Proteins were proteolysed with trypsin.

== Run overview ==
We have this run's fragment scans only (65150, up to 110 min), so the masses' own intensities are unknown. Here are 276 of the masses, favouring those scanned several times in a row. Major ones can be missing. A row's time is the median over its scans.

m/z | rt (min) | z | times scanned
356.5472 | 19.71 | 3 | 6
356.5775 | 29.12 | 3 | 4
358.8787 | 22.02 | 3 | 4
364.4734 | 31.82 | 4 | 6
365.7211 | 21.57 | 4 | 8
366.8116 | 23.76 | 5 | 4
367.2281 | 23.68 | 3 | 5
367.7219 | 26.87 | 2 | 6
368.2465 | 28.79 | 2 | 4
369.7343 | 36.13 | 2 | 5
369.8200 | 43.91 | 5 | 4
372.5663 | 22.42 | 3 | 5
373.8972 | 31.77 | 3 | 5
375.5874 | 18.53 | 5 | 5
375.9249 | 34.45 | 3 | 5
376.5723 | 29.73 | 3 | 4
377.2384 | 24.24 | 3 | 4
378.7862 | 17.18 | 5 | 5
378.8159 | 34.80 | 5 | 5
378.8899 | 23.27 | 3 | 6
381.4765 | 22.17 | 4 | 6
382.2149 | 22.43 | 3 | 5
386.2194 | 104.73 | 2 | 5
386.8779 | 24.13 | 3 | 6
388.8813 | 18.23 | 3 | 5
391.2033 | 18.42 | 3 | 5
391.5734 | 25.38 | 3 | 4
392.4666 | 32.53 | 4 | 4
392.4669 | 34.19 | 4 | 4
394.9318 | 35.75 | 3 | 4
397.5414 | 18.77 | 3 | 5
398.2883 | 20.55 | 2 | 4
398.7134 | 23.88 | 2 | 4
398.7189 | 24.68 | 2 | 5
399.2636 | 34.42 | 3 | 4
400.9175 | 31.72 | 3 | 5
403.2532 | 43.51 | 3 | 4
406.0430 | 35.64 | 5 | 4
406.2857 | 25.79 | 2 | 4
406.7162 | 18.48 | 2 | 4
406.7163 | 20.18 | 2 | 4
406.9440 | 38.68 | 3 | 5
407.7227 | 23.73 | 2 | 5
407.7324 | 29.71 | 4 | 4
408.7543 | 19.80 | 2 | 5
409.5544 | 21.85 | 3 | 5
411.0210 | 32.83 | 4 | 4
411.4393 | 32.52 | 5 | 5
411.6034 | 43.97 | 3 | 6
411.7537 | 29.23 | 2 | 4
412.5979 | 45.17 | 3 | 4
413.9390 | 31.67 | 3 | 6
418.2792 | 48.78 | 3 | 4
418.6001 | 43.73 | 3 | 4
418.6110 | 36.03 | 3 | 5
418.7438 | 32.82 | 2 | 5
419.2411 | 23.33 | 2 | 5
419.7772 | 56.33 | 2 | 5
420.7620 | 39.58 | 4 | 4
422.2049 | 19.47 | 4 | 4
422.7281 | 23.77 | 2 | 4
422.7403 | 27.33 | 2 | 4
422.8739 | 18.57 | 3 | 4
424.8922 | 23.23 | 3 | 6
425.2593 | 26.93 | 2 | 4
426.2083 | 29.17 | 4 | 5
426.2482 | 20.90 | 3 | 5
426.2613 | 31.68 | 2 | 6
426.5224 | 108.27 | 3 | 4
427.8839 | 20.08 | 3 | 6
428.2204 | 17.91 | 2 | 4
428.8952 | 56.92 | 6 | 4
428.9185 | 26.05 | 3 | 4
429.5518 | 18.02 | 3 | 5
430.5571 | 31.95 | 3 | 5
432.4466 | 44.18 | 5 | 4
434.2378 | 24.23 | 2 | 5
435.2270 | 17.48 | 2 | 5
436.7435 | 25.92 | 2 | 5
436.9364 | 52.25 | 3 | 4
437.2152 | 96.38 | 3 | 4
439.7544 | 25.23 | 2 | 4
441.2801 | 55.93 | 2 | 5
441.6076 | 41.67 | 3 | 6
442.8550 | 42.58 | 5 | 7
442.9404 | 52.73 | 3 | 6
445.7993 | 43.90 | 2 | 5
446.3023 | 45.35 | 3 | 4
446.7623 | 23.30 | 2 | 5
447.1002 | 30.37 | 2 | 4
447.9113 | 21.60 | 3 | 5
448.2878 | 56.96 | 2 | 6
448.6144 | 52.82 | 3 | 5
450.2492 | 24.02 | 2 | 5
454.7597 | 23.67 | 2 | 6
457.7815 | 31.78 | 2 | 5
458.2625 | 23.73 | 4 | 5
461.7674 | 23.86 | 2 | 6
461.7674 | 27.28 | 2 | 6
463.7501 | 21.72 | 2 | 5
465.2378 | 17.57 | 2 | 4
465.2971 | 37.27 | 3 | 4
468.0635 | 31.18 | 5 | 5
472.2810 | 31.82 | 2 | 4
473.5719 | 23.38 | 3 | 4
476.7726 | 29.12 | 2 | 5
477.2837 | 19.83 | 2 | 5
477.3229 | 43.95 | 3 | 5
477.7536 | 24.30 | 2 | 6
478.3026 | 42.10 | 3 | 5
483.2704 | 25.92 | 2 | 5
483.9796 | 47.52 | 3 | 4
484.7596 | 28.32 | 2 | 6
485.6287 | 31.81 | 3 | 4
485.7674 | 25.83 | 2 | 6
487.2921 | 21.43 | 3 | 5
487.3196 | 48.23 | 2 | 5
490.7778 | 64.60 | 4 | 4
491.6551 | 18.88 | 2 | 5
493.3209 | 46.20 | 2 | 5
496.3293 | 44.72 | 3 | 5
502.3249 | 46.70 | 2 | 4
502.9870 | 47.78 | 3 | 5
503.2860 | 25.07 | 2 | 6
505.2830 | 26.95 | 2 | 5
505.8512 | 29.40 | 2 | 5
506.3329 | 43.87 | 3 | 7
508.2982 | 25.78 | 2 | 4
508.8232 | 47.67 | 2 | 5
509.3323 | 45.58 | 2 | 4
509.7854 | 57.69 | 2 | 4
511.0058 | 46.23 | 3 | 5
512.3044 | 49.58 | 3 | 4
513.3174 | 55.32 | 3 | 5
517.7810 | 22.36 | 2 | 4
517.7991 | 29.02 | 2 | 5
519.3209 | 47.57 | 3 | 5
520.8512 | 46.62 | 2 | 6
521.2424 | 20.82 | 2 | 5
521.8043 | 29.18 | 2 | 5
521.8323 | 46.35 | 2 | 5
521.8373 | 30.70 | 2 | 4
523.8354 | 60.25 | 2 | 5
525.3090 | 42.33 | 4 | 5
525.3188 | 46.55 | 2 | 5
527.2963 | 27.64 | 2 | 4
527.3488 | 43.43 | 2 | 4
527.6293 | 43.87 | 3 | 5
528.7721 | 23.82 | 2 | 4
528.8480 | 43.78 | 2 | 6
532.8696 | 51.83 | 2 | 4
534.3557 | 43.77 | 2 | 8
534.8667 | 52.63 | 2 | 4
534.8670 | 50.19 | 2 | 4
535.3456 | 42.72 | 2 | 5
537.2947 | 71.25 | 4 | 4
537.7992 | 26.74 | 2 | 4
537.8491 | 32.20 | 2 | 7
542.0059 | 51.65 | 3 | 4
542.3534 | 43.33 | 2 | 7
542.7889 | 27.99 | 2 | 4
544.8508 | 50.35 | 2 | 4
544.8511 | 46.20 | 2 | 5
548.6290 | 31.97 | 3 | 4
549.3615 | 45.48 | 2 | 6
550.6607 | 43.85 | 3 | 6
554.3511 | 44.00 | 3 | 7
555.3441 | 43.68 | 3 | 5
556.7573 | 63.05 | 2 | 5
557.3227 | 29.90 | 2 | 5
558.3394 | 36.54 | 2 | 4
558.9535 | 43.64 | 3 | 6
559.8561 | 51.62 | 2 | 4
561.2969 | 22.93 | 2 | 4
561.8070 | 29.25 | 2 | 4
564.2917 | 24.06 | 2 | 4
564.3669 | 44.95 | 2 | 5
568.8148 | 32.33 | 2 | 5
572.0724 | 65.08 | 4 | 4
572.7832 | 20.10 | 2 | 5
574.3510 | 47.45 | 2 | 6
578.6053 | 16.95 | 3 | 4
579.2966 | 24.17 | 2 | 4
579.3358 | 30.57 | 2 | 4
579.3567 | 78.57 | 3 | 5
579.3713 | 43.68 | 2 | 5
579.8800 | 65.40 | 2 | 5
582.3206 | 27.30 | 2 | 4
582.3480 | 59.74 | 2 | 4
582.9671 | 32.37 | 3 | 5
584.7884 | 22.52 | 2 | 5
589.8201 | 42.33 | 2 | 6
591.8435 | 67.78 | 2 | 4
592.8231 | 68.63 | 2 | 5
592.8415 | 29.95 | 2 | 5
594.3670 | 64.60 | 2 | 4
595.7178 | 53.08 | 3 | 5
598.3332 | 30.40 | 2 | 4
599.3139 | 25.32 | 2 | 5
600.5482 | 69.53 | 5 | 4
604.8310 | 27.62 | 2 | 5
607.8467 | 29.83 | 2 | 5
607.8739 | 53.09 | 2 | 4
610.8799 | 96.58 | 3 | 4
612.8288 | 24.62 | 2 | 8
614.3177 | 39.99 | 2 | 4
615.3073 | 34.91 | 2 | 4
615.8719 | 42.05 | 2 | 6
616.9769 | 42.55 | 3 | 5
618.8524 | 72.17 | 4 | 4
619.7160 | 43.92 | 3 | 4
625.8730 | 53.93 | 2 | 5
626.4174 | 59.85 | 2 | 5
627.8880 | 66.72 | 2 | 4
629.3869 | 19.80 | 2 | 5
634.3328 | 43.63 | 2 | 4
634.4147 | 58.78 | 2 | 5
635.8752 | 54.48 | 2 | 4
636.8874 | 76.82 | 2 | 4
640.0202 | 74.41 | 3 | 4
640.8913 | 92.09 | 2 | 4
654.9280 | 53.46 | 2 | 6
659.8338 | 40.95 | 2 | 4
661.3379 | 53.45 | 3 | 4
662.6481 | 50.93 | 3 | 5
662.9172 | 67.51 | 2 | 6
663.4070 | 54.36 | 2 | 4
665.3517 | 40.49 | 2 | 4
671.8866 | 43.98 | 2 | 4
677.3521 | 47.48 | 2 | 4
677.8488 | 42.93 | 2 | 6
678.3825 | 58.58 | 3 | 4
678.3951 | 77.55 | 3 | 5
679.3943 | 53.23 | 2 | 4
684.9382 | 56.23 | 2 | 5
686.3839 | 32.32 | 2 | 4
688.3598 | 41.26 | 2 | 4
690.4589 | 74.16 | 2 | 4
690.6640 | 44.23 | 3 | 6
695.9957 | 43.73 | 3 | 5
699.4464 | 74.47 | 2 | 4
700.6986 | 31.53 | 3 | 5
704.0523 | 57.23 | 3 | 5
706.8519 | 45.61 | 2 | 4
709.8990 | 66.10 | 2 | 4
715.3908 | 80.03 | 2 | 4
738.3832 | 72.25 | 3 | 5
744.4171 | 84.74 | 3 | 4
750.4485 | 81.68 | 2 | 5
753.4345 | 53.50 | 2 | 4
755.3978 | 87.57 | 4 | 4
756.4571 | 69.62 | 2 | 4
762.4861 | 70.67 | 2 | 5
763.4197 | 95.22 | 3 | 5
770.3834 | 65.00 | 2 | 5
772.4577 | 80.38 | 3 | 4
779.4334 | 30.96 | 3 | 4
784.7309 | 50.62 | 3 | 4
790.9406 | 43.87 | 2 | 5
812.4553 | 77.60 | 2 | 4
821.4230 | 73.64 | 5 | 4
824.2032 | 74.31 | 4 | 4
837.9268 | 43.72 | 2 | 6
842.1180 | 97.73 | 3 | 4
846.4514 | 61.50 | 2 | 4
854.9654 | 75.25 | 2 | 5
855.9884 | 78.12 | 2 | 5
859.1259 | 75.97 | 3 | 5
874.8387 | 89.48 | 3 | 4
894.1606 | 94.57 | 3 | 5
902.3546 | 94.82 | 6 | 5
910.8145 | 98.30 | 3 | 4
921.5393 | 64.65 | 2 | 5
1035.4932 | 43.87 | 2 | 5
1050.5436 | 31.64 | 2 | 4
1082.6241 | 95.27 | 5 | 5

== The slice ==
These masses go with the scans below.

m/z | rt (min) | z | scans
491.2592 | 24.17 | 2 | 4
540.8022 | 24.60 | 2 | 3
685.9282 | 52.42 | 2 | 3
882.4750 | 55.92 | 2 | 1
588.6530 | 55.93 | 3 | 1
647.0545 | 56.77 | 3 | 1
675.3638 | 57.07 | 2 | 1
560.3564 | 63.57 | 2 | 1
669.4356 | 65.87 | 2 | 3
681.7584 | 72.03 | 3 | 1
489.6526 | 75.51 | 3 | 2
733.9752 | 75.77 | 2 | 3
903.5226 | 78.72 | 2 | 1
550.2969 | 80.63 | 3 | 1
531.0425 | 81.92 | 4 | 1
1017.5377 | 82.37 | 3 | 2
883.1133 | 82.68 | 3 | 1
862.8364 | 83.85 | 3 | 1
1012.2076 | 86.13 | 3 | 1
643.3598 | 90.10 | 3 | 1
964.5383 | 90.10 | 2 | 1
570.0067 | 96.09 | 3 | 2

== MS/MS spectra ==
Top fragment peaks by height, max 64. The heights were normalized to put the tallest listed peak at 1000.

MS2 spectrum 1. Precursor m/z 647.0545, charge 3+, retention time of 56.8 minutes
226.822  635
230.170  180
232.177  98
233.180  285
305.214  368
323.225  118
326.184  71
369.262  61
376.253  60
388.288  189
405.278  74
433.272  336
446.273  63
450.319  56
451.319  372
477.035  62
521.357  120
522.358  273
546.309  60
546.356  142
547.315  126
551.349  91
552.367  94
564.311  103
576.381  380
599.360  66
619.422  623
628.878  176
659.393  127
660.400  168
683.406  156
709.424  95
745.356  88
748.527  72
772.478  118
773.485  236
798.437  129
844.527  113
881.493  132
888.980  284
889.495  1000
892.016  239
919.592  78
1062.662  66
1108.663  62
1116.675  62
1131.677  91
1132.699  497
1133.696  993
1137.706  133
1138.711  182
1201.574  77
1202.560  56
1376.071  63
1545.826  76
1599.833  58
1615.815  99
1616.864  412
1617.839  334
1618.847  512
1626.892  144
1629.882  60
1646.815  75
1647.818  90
Peak identities:
y1: 451.319
whole tag: 305.214
b1: 433.272
b5(2+): 628.878
y3: 683.406
b2: 546.356
y4: 798.437
b3: 709.424
y2: 552.367
a1: 405.278
Best match: (tmtpro)-QIYK(tmtpro)DMTK(tmtpro) (prob. 90%)

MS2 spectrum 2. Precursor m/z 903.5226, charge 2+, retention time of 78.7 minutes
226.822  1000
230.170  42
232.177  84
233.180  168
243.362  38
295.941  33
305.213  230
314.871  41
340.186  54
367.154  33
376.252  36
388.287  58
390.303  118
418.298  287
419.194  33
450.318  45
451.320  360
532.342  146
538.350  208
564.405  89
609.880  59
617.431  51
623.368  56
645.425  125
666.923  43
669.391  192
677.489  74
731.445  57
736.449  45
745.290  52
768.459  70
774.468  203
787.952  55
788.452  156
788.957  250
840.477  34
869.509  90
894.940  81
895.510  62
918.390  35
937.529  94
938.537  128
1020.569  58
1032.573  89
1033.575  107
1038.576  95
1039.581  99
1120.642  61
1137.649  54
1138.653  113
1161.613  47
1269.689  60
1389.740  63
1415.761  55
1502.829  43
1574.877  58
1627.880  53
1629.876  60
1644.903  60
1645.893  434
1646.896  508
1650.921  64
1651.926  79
Peak identities:
y1: 451.320
b1: 418.298
whole tag: 305.213
y2: 538.350
b4: 774.468
y3: 669.391
b2: 532.342
b3: 645.425
a1: 390.303
y6 13C: 1033.575
b6 13C: 1039.581
b6: 1038.576
b5: 937.529
y5: 869.509
y6: 1032.573
y4: 768.459
b6-18: 1020.569
b7: 1137.649
a3: 617.431
y7: 1161.613
int TVMS: 419.194
Best match: (tmtpro)-LNLEYTVMSK(tmtpro) (prob. 99%)

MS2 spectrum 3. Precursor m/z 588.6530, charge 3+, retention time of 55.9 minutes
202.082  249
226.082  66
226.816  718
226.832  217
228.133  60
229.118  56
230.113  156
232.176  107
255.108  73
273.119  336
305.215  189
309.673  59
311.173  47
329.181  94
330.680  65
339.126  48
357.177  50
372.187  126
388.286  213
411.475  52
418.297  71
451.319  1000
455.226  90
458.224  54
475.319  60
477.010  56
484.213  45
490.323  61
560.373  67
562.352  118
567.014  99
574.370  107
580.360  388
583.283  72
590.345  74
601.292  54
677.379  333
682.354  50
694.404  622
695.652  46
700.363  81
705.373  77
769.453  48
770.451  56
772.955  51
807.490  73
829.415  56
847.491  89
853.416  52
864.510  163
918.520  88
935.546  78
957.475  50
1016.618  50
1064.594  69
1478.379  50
Peak identities:
y1: 451.319
y3: 694.404
y2: 580.360
b3: 273.119
y3-17: 677.379
b2: 202.082
whole tag: 305.215
y5: 864.510
int TQ: 230.113
b4: 372.187
y2-18: 562.352
int VTQ: 329.181
b5-18: 455.226
y5-17: 847.491
y6-17: 918.520
b7: 700.363
y6: 935.546
b3-18: 255.108
y4: 807.490
b6-18: 583.283
y7: 1064.594
int QV: 228.133
int VE: 229.118
b6: 601.292
int TQVE: 458.224
b7-18: 682.354
int QVE: 357.177
int VTQ-18: 311.173
Best match: NSAVTQVEAGLNEK(tmtpro) (prob. 99%)

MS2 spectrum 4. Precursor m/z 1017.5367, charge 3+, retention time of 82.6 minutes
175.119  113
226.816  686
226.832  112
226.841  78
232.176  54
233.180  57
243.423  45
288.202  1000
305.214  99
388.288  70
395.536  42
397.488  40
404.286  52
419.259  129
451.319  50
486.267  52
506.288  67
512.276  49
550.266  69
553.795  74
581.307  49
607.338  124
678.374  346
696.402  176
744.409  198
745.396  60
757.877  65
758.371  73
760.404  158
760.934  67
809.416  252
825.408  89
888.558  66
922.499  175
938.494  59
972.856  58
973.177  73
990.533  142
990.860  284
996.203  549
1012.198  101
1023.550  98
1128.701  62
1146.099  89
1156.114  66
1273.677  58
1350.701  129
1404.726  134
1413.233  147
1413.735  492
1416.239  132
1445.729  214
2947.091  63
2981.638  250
Peak identities:
y2: 288.202
prec-64(3+): 996.203
b4: 678.374
b5: 809.416
y6-64: 696.402
b6: 922.499
y6: 760.404
b1: 419.259
b3: 607.338
y1: 175.119
whole tag: 305.214
b7: 1023.550
b15(2+): 1146.099
y4: 550.266
b2: 506.288
y7-64: 1128.701
y4-64: 486.267
Best match: (tmtpro)-NSTAMLTTFNEVNMK(tmtpro)PIM(ox)DLR (prob. 95%)

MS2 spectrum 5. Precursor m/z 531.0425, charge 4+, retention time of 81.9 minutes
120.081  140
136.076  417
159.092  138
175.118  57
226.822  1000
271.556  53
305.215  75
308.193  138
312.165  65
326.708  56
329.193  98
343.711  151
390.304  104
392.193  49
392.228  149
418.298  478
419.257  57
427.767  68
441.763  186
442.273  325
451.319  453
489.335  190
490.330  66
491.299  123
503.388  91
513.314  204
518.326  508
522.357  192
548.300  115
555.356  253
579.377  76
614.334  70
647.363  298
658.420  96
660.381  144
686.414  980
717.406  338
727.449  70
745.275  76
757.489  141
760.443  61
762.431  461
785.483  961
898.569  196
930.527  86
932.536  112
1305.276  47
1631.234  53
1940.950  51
Peak identities:
y1: 451.319
b1: 442.273
b2: 555.356
y2: 522.357
b5(2+): 441.763
b4(2+): 392.228
W immonium: 159.092
b6(2+): 491.299
whole tag: 305.215
b8(2+): 614.334
b3(2+): 326.708
Best match: (tmtpro)-HIPMVVMDWGEAK(tmtpro) (prob. 98%)

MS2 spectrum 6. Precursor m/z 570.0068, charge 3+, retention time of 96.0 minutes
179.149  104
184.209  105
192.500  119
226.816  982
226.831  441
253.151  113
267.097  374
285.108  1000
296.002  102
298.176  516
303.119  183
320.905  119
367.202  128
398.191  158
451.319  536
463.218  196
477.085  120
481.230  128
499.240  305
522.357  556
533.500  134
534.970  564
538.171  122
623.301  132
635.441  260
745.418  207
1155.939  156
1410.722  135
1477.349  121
Peak identities: nothing assigned
Best match: unidentified

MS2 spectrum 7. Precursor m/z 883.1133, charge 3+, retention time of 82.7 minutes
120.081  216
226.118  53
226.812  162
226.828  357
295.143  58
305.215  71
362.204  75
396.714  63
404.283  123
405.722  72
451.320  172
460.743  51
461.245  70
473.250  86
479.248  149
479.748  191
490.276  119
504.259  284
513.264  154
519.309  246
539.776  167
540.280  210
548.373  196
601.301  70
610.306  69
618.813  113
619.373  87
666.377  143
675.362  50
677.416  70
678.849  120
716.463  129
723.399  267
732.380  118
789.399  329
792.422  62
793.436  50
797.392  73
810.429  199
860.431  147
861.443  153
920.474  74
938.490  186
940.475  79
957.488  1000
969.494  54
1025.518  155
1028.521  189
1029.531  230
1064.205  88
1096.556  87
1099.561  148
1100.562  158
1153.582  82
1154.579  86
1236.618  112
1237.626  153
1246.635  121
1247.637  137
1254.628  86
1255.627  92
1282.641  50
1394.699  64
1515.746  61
Peak identities:
y11: 957.488
y9: 789.399
b4: 723.399
b2: 519.309
y12 13C: 1029.531
F immonium: 120.081
b5: 810.429
y12: 1028.521
b6: 938.490
y13 13C: 1100.562
b7: 1025.518
b10-18 13C: 1237.626
y11(2+): 479.248
y13: 1099.561
y10: 860.431
b3: 666.377
y14 13C: 1247.637
b1: 404.283
y14: 1246.635
y4: 490.276
y8: 732.380
b10-18: 1236.618
b10 13C: 1255.627
b8: 1096.556
b9 13C: 1154.579
y4-17: 473.250
b10: 1254.628
b9: 1153.582
b6-18: 920.474
whole tag: 305.215
b5-18: 792.422
int FF: 295.143
int PAG: 226.118
y7: 675.362
Best match: (tmtpro)-VDFGSQSAGTFFAAPAGGGGAPAFR (prob. 99%)

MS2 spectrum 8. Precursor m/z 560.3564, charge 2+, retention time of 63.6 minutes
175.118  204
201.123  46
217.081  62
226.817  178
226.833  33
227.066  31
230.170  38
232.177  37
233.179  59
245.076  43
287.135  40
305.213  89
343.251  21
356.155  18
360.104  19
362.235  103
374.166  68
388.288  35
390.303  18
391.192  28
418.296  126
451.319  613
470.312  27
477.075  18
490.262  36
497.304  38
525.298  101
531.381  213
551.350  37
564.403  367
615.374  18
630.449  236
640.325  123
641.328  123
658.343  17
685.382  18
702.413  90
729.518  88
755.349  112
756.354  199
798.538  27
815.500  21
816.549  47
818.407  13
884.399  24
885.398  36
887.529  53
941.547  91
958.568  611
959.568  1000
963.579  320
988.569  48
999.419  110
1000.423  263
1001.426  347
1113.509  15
Peak identities:
b3: 630.449
b2: 531.381
y1: 175.118
b1: 418.296
y6: 702.413
whole tag: 305.213
b4: 729.518
y3-17: 374.166
b5: 816.549
y2-17: 287.135
prec-18(2+): 551.350
y4: 490.262
y3: 391.192
b5-18: 798.538
a1: 390.303
y6-17: 685.382
Best match: (tmtpro)-LLVVSER (prob. 98%)
Likely co-fragmented peptide: (tmtpro)-GYDDEDILK(tmtpro) (3+, m/z 559.31): y1 451.319, b2 525.298, y2 564.403, b3 640.325, b4 755.349, b5 884.399, b6 999.419

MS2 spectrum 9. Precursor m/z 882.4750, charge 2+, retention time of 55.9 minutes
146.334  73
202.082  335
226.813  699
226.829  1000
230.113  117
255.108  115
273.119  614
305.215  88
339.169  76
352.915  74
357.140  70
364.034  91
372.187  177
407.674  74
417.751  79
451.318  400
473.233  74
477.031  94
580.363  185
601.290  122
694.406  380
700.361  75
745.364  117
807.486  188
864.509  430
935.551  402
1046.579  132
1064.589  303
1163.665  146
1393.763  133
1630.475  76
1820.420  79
The same neutral mass as scan 3, in a different charge state and at about the same time. Shared peaks include that scan's b7, y1, y2, y3, y4, y5, y6 and y7.
Peak identities:
b3: 273.119
y5: 864.509
y6: 935.551
y1: 451.318
y3: 694.406
b2: 202.082
y7: 1064.589
y4: 807.486
y2: 580.363
b4: 372.187
y8: 1163.665
y7-18: 1046.579
b6: 601.290
int TQ: 230.113
b3-18: 255.108
whole tag: 305.215
b7: 700.361
b5: 473.233
Best match: NSAVTQVEAGLNEK(tmtpro) (prob. 99%)

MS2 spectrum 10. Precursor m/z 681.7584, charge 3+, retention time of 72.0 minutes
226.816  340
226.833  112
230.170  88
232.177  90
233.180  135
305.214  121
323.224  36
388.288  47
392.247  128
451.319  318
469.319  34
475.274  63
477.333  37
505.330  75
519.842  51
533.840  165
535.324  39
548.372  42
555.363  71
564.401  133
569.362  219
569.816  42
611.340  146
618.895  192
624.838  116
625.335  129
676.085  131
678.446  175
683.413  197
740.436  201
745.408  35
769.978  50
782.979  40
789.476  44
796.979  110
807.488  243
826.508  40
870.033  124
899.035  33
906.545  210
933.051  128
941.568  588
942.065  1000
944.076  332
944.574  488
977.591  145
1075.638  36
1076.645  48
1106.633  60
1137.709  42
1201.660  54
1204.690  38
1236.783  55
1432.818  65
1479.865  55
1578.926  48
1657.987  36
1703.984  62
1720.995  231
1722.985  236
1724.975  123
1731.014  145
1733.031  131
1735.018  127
Peak identities:
y1: 451.319
y4: 807.488
b5(2+): 569.362
y5: 906.545
b8(2+): 740.436
b7(2+): 683.413
b6(2+): 618.895
y3: 678.446
b4(2+): 533.840
y6: 977.591
y2: 564.401
prec-17(3+): 676.085
b1: 392.247
whole tag: 305.214
b9(2+): 796.979
b2: 505.330
y7: 1106.633
b6: 1236.783
b8: 1479.865
y8(2+): 769.978
y4-18: 789.476
b5: 1137.709
y9(2+): 826.508
a2: 477.333
b3(2+): 469.319
Best match: (tmtpro)-SIK(tmtpro)EAVENLK(tmtpro) (prob. 99%)

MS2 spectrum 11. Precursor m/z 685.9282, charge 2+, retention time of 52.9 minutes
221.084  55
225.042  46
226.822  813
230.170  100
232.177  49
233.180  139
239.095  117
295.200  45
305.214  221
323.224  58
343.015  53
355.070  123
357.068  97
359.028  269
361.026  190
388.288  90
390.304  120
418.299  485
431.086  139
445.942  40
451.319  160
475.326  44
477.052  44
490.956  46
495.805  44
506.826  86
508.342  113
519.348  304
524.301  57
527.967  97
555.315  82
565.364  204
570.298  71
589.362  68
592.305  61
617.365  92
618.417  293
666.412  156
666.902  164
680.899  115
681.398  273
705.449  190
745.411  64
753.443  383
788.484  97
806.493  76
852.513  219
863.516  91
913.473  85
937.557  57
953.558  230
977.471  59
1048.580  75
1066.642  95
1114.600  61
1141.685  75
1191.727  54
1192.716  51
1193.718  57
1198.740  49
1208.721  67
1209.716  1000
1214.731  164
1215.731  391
Peak identities:
b1: 418.299
y5: 753.443
b2: 519.348
b3: 618.417
y7: 953.558
whole tag: 305.214
y6: 852.513
y3: 565.364
b4: 705.449
y1: 451.319
y4: 666.412
a1: 390.304
y2: 508.342
b5-18: 788.484
b6: 863.516
b5: 806.493
Best match: (tmtpro)-LTVSTGGK(tmtpro) (prob. 99%)

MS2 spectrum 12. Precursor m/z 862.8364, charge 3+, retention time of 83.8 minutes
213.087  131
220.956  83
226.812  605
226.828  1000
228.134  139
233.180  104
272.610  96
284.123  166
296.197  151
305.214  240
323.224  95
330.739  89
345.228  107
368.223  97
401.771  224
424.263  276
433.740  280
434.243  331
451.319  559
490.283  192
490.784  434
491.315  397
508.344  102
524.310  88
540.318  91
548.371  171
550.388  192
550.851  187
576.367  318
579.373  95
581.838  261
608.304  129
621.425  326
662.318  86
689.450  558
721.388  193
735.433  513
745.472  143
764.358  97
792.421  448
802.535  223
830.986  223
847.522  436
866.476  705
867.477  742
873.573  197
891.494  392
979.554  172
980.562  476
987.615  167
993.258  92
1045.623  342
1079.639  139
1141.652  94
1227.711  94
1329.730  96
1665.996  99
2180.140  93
Peak identities:
y1: 451.319
b4: 689.450
y5: 847.522
y7: 1045.623
y3: 621.425
b3: 576.367
y5(2+): 424.263
whole tag: 305.214
b5: 802.535
b6: 873.573
y2: 550.388
a3: 548.371
b7: 987.615
int PDA: 284.123
Best match: (tmtpro)-TGILLANLGTPDAPTPEAVK(tmtpro) (prob. 99%)

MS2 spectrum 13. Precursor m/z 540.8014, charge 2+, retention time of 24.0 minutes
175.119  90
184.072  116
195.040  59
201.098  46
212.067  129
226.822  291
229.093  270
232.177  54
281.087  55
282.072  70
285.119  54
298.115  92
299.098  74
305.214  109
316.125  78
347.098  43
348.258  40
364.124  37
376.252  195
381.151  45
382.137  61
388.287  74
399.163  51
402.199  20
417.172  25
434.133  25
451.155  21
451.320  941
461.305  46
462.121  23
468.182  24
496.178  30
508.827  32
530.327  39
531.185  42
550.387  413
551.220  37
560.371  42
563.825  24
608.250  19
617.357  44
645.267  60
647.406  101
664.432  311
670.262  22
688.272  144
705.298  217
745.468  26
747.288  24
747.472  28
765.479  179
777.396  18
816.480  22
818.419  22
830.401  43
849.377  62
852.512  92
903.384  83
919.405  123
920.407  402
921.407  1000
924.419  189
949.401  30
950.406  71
Peak identities:
y1: 451.320
y2: 550.387
y3: 664.432
b2: 229.093
y4: 765.479
b2-17: 212.067
whole tag: 305.214
y3-17: 647.406
y5: 852.512
b3-18: 298.115
b3: 316.125
b3-17: 299.098
b4-18: 399.163
a2: 201.098
y4-18: 747.472
b4: 417.172
int STNV: 402.199
Best match: NNSTNVK(tmtpro) (prob. 99%)

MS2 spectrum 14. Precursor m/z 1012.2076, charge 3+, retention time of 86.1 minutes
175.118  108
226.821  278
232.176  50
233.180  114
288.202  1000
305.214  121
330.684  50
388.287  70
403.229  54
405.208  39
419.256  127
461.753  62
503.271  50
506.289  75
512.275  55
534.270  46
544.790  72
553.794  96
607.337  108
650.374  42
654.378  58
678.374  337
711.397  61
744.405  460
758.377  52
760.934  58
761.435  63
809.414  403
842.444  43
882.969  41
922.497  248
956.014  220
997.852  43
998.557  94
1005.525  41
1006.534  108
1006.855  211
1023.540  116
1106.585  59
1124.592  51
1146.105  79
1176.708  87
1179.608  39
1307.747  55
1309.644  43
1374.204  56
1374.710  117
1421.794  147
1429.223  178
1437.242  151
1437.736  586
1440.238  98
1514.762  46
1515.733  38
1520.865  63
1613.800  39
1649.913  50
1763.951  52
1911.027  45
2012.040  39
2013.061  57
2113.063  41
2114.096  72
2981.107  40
Against scan 4, the neutral mass is about 15.99 Da lighter. Recurring here: that scan's b3, b4, b5, b6, b7, b15(2+), y1 and y2. Shifted by that mass: scan 4's y4 to 534.270, y6 to 744.405.
Peak identities:
y2: 288.202
y6: 744.405
b5: 809.414
b4: 678.374
b6: 922.497
y13(2+): 956.014
y9: 1421.794
b1: 419.256
whole tag: 305.214
b19(2+) 13C: 1374.710
b7: 1023.540
b3: 607.337
y1: 175.118
y14(2+): 1006.534
y7: 1176.708
b15(2+): 1146.105
b2: 506.289
y10(2+) 13C: 761.435
y10: 1520.865
y9(2+): 711.397
b8-18: 1106.585
y8(2+): 654.378
y10(2+): 760.934
b19(2+): 1374.204
y8: 1307.747
y3: 403.229
y12: 1763.951
b8: 1124.592
y11: 1649.913
y4: 534.270
y13: 1911.027
a4: 650.374
b12: 1613.800
Best match: (tmtpro)-NSTAMLTTFNEVNMK(tmtpro)PIMDLR (prob. 99%)

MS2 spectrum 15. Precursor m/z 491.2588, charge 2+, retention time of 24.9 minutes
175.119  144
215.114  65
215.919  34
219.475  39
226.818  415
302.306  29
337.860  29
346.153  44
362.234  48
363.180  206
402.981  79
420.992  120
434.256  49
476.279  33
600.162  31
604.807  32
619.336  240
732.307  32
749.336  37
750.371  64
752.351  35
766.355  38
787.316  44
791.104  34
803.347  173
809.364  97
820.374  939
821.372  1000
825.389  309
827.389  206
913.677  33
Peak identities: nothing assigned
Best match: unknown

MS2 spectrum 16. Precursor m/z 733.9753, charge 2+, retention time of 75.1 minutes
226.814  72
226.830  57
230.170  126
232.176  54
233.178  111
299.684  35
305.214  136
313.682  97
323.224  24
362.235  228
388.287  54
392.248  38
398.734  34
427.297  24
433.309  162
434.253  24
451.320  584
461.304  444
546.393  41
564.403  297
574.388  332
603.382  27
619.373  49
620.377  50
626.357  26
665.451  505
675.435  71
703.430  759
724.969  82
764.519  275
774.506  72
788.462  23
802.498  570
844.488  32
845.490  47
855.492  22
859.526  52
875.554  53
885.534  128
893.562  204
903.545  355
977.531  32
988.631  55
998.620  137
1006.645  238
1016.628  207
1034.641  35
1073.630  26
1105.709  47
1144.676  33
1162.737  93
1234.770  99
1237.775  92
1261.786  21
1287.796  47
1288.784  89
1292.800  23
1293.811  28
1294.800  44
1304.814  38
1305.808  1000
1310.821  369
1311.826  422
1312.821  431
Peak identities:
b4: 703.430
y1: 451.320
b5: 802.498
y3: 665.451
b2: 461.304
b6: 903.545
b3: 574.388
y2: 564.403
y4: 764.519
y6: 1006.645
b1: 362.235
b7: 1016.628
y5: 893.562
a2: 433.309
b7-18: 998.620
whole tag: 305.214
b6-18: 885.534
prec-18(2+): 724.969
a5: 774.506
a4: 675.435
y6-18: 988.631
y5-18: 875.554
y7: 1105.709
a3: 546.393
Best match: (tmtpro)-GVLEVTLK(tmtpro) (prob. 99%)

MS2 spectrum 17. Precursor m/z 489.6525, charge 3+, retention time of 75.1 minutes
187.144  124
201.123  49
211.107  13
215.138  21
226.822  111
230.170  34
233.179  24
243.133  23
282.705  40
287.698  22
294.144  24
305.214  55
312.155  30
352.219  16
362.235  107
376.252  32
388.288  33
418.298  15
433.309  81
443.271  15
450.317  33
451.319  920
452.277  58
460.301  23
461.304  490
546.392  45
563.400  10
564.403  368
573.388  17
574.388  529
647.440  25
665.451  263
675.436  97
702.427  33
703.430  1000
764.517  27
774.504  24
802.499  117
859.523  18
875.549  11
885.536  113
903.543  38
The same neutral mass as scan 16, at another charge and at about the same time. Shared peaks include that scan's b3, b4, b5, b6, y1, y2, y3 and y4.
Peak identities:
b4: 703.430
y1: 451.319
b3: 574.388
b2: 461.304
y2: 564.403
y3: 665.451
int TL-28: 187.144
b5: 802.499
b6-18: 885.536
b1: 362.235
a4: 675.436
a2: 433.309
whole tag: 305.214
int VT: 201.123
a3: 546.392
y2(2+): 282.705
b6: 903.543
y4: 764.517
y3-18: 647.440
a5: 774.504
int LE: 243.133
int TL: 215.138
y5-18: 875.549
Best match: (tmtpro)-GVLEVTLK(tmtpro) (prob. 99%)

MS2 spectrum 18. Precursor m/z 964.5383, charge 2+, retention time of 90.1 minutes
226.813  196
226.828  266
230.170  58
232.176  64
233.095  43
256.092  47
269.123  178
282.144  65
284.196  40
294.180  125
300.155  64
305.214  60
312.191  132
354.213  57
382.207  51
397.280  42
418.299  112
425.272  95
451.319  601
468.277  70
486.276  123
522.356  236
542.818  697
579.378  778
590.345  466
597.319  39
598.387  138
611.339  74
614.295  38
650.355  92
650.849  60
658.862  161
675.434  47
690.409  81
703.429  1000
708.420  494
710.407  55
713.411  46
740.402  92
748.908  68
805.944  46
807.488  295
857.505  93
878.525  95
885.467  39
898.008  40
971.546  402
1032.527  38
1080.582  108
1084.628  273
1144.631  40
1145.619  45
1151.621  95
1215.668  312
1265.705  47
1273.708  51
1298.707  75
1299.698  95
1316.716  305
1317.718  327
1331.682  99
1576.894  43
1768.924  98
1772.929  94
Peak identities:
y1: 451.319
b8: 1215.668
y2: 598.387
b1: 468.277
whole tag: 305.214
b3: 710.407
y3: 713.411
b7: 1144.631
b2: 597.319
Best match: (tmtpro)-YELSSFIADFK(tmtpro) (prob. 90%)

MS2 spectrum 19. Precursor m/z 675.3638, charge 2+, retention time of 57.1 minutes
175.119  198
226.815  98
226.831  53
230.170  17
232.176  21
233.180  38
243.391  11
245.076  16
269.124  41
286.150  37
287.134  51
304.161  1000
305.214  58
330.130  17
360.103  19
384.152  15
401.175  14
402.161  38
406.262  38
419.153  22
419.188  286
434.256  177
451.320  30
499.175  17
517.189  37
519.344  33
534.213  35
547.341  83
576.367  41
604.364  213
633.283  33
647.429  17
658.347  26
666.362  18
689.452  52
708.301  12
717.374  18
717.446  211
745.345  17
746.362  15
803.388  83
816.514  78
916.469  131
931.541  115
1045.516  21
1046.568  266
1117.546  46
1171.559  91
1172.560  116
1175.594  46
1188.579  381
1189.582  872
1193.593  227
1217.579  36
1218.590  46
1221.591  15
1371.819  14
Peak identities:
y2: 304.161
y3: 419.188
b7: 1046.568
b3: 604.364
b4: 717.446
y1: 175.119
b1: 434.256
y8: 916.469
b6: 931.541
b2: 547.341
y7: 803.388
b5: 816.514
whole tag: 305.214
a4: 689.452
y2-17: 287.134
a3: 576.367
y3-17: 402.161
a1: 406.262
y2-18: 286.150
y4-17: 517.189
y4: 534.213
y5: 633.283
a2: 519.344
int DDE: 360.103
prec-18(2+): 666.362
int VDD: 330.130
int DE: 245.076
y6: 746.362
y3-18: 401.175
Best match: (tmtpro)-ELGLVDDER (prob. 99%)

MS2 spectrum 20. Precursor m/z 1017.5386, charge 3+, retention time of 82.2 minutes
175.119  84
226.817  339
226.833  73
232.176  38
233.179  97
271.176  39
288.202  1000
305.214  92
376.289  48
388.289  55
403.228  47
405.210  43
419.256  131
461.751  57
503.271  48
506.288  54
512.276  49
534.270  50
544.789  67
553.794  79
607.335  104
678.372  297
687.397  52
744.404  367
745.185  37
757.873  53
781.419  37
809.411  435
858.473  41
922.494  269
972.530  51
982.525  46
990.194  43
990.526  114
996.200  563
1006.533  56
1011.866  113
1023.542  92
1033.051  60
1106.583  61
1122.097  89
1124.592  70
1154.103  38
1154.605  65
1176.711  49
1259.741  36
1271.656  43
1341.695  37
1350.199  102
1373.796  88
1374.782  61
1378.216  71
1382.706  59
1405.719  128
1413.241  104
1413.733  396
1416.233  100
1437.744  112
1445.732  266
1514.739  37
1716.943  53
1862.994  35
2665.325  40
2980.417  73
Same precursor as scan 4 and at about the same time. A modification may sit on another residue here, which would move the fragments between the two sites. Shared peaks include scan 4's b2, b3, b4, b5, b6, b7, y1 and y2.
Peak identities:
y2: 288.202
prec-64(3+): 996.200
b5: 809.411
y6: 744.404
b4: 678.372
b6: 922.494
b1: 419.256
prec-17(3+): 1011.866
b3: 607.335
whole tag: 305.214
b7: 1023.542
y1: 175.119
b8: 1124.592
b15(2+) 13C: 1154.605
b8-18: 1106.583
b2: 506.288
y4: 534.270
y7: 1176.711
y3: 403.228
b9: 1271.656
y2-17: 271.176
b15(2+): 1154.103
a5: 781.419
b11: 1514.739
y8-64: 1259.741
y13-64: 1862.994
Best match: (tmtpro)-NSTAMLTTFNEVNM(ox)K(tmtpro)PIMDLR (prob. 99%)

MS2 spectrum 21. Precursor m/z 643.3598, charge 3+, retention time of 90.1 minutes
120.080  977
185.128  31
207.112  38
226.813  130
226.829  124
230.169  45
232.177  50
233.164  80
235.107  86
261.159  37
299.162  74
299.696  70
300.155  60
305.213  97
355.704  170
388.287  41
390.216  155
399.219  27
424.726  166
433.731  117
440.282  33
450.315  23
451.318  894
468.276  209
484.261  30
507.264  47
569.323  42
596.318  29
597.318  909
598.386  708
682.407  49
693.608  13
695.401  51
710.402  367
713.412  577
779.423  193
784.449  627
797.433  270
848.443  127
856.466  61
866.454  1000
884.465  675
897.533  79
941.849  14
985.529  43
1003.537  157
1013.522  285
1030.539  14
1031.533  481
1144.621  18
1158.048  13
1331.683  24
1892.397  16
Same neutral mass as scan 18, in a different charge state and at about the same time. Shared peaks include that scan's b1, b2, b3, b7, y1, y2 and y3.
Peak identities:
b5-18: 866.454
F immonium: 120.080
b2: 597.318
y1: 451.318
y2: 598.386
b5: 884.465
y4: 784.449
y3: 713.412
b6: 1031.533
b3: 710.402
b6-18: 1013.522
b4: 797.433
b1: 468.276
b4-18: 779.423
a6: 1003.537
whole tag: 305.213
int SF: 235.107
int FI-28: 233.164
y5: 897.533
y2(2+): 299.696
a5: 856.466
int IAD: 300.155
y3-18: 695.401
a3: 682.407
a2: 569.323
int SF-28: 207.112
int FI: 261.159
a1: 440.282
int IA: 185.128
b7: 1144.621
Best match: (tmtpro)-YELSSFIADFK(tmtpro) (prob. 99%)

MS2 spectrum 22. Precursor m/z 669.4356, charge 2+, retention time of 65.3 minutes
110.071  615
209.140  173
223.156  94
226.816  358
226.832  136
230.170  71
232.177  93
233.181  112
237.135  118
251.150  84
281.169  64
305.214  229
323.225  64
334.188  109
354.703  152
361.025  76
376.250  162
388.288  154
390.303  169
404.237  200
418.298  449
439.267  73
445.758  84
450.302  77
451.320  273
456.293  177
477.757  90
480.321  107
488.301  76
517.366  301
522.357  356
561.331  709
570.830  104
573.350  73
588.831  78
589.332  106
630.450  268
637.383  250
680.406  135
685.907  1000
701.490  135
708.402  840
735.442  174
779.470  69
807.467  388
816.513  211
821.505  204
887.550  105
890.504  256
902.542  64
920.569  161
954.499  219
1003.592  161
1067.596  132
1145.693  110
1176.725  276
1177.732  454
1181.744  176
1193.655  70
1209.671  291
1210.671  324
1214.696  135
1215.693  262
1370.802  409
Peak identities:
b1: 418.298
y2: 522.357
b2: 517.366
y1: 451.320
b3: 630.450
y3: 637.383
whole tag: 305.214
b5: 816.513
y5: 821.505
a1: 390.303
y6: 920.569
b4: 701.490
b6: 887.550
Best match: (tmtpro)-LVLADAK(tmtpro) (prob. 90%); or (tmtpro)-IVLADAK(tmtpro) (prob. 5%)
Likely co-fragmented peptide: (tmtpro)-AGQFVM(ox)LHVPQGEAK(tmtpro)PALR (4+, m/z 669.13): y4 456.293, b3 561.331, b4 708.402, b5 807.467, b6 954.499, y8 1145.693, y10 1370.802

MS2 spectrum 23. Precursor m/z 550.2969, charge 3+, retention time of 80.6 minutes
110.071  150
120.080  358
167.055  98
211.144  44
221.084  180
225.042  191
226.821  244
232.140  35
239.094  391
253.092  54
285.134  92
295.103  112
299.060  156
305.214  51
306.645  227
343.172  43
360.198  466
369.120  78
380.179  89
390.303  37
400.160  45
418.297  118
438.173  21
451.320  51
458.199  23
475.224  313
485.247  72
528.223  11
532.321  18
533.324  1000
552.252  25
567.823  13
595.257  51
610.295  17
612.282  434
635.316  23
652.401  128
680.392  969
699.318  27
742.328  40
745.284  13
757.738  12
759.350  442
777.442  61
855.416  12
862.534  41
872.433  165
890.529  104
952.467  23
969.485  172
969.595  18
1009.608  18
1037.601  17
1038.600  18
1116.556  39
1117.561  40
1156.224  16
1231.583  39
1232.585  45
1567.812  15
Peak identities:
b2: 533.324
b3: 680.392
y3: 360.198
y6: 759.350
y5: 612.282
F immonium: 120.080
y4: 475.224
y5(2+): 306.645
y8: 969.485
y7: 872.433
H immonium: 110.071
a3: 652.401
b1: 418.297
b5: 890.529
int FH: 285.134
y6(2+): 380.179
y8(2+): 485.247
b4: 777.442
int HD: 253.092
y5-17: 595.257
whole tag: 305.214
int FHD: 400.160
y10 13C: 1232.585
int PL: 211.144
y3-17: 343.172
a5: 862.534
y6-17: 742.328
y9 13C: 1117.561
y10: 1231.583
y9: 1116.556
a1: 390.303
y2: 232.140
y4-17: 458.199
y8-17: 952.467
int HDQG: 438.173
b6 13C: 1038.600
int PLFHD: 610.295
b6: 1037.601
Best match: (tmtpro)-LDFPLFHDQGR (prob. 99%)

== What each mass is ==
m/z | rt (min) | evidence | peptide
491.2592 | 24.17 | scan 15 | unassigned
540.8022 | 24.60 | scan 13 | NNSTNVK(tmtpro)
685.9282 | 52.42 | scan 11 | (tmtpro)-LTVSTGGK(tmtpro)
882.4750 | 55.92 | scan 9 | NSAVTQVEAGLNEK(tmtpro)
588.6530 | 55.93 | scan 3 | NSAVTQVEAGLNEK(tmtpro)
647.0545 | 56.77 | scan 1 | (tmtpro)-QIYK(tmtpro)DMTK(tmtpro)
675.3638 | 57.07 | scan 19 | (tmtpro)-ELGLVDDER
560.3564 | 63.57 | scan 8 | (tmtpro)-LLVVSER
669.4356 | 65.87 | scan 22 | (tmtpro)-LVLADAK(tmtpro)
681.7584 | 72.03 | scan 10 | (tmtpro)-SIK(tmtpro)EAVENLK(tmtpro)
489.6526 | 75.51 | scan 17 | (tmtpro)-GVLEVTLK(tmtpro)
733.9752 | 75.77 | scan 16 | (tmtpro)-GVLEVTLK(tmtpro)
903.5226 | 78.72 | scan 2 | (tmtpro)-LNLEYTVMSK(tmtpro)
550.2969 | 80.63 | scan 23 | (tmtpro)-LDFPLFHDQGR
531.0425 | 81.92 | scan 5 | (tmtpro)-HIPMVVMDWGEAK(tmtpro)
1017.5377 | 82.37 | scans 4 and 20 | (tmtpro)-NSTAMLTTFNEVNM(ox)K(tmtpro)PIMDLR
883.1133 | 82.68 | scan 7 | (tmtpro)-VDFGSQSAGTFFAAPAGGGGAPAFR
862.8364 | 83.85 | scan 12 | (tmtpro)-TGILLANLGTPDAPTPEAVK(tmtpro)
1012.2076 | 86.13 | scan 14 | (tmtpro)-NSTAMLTTFNEVNMK(tmtpro)PIMDLR
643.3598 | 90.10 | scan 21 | (tmtpro)-YELSSFIADFK(tmtpro)
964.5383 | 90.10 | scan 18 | (tmtpro)-YELSSFIADFK(tmtpro)
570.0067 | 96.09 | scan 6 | unassigned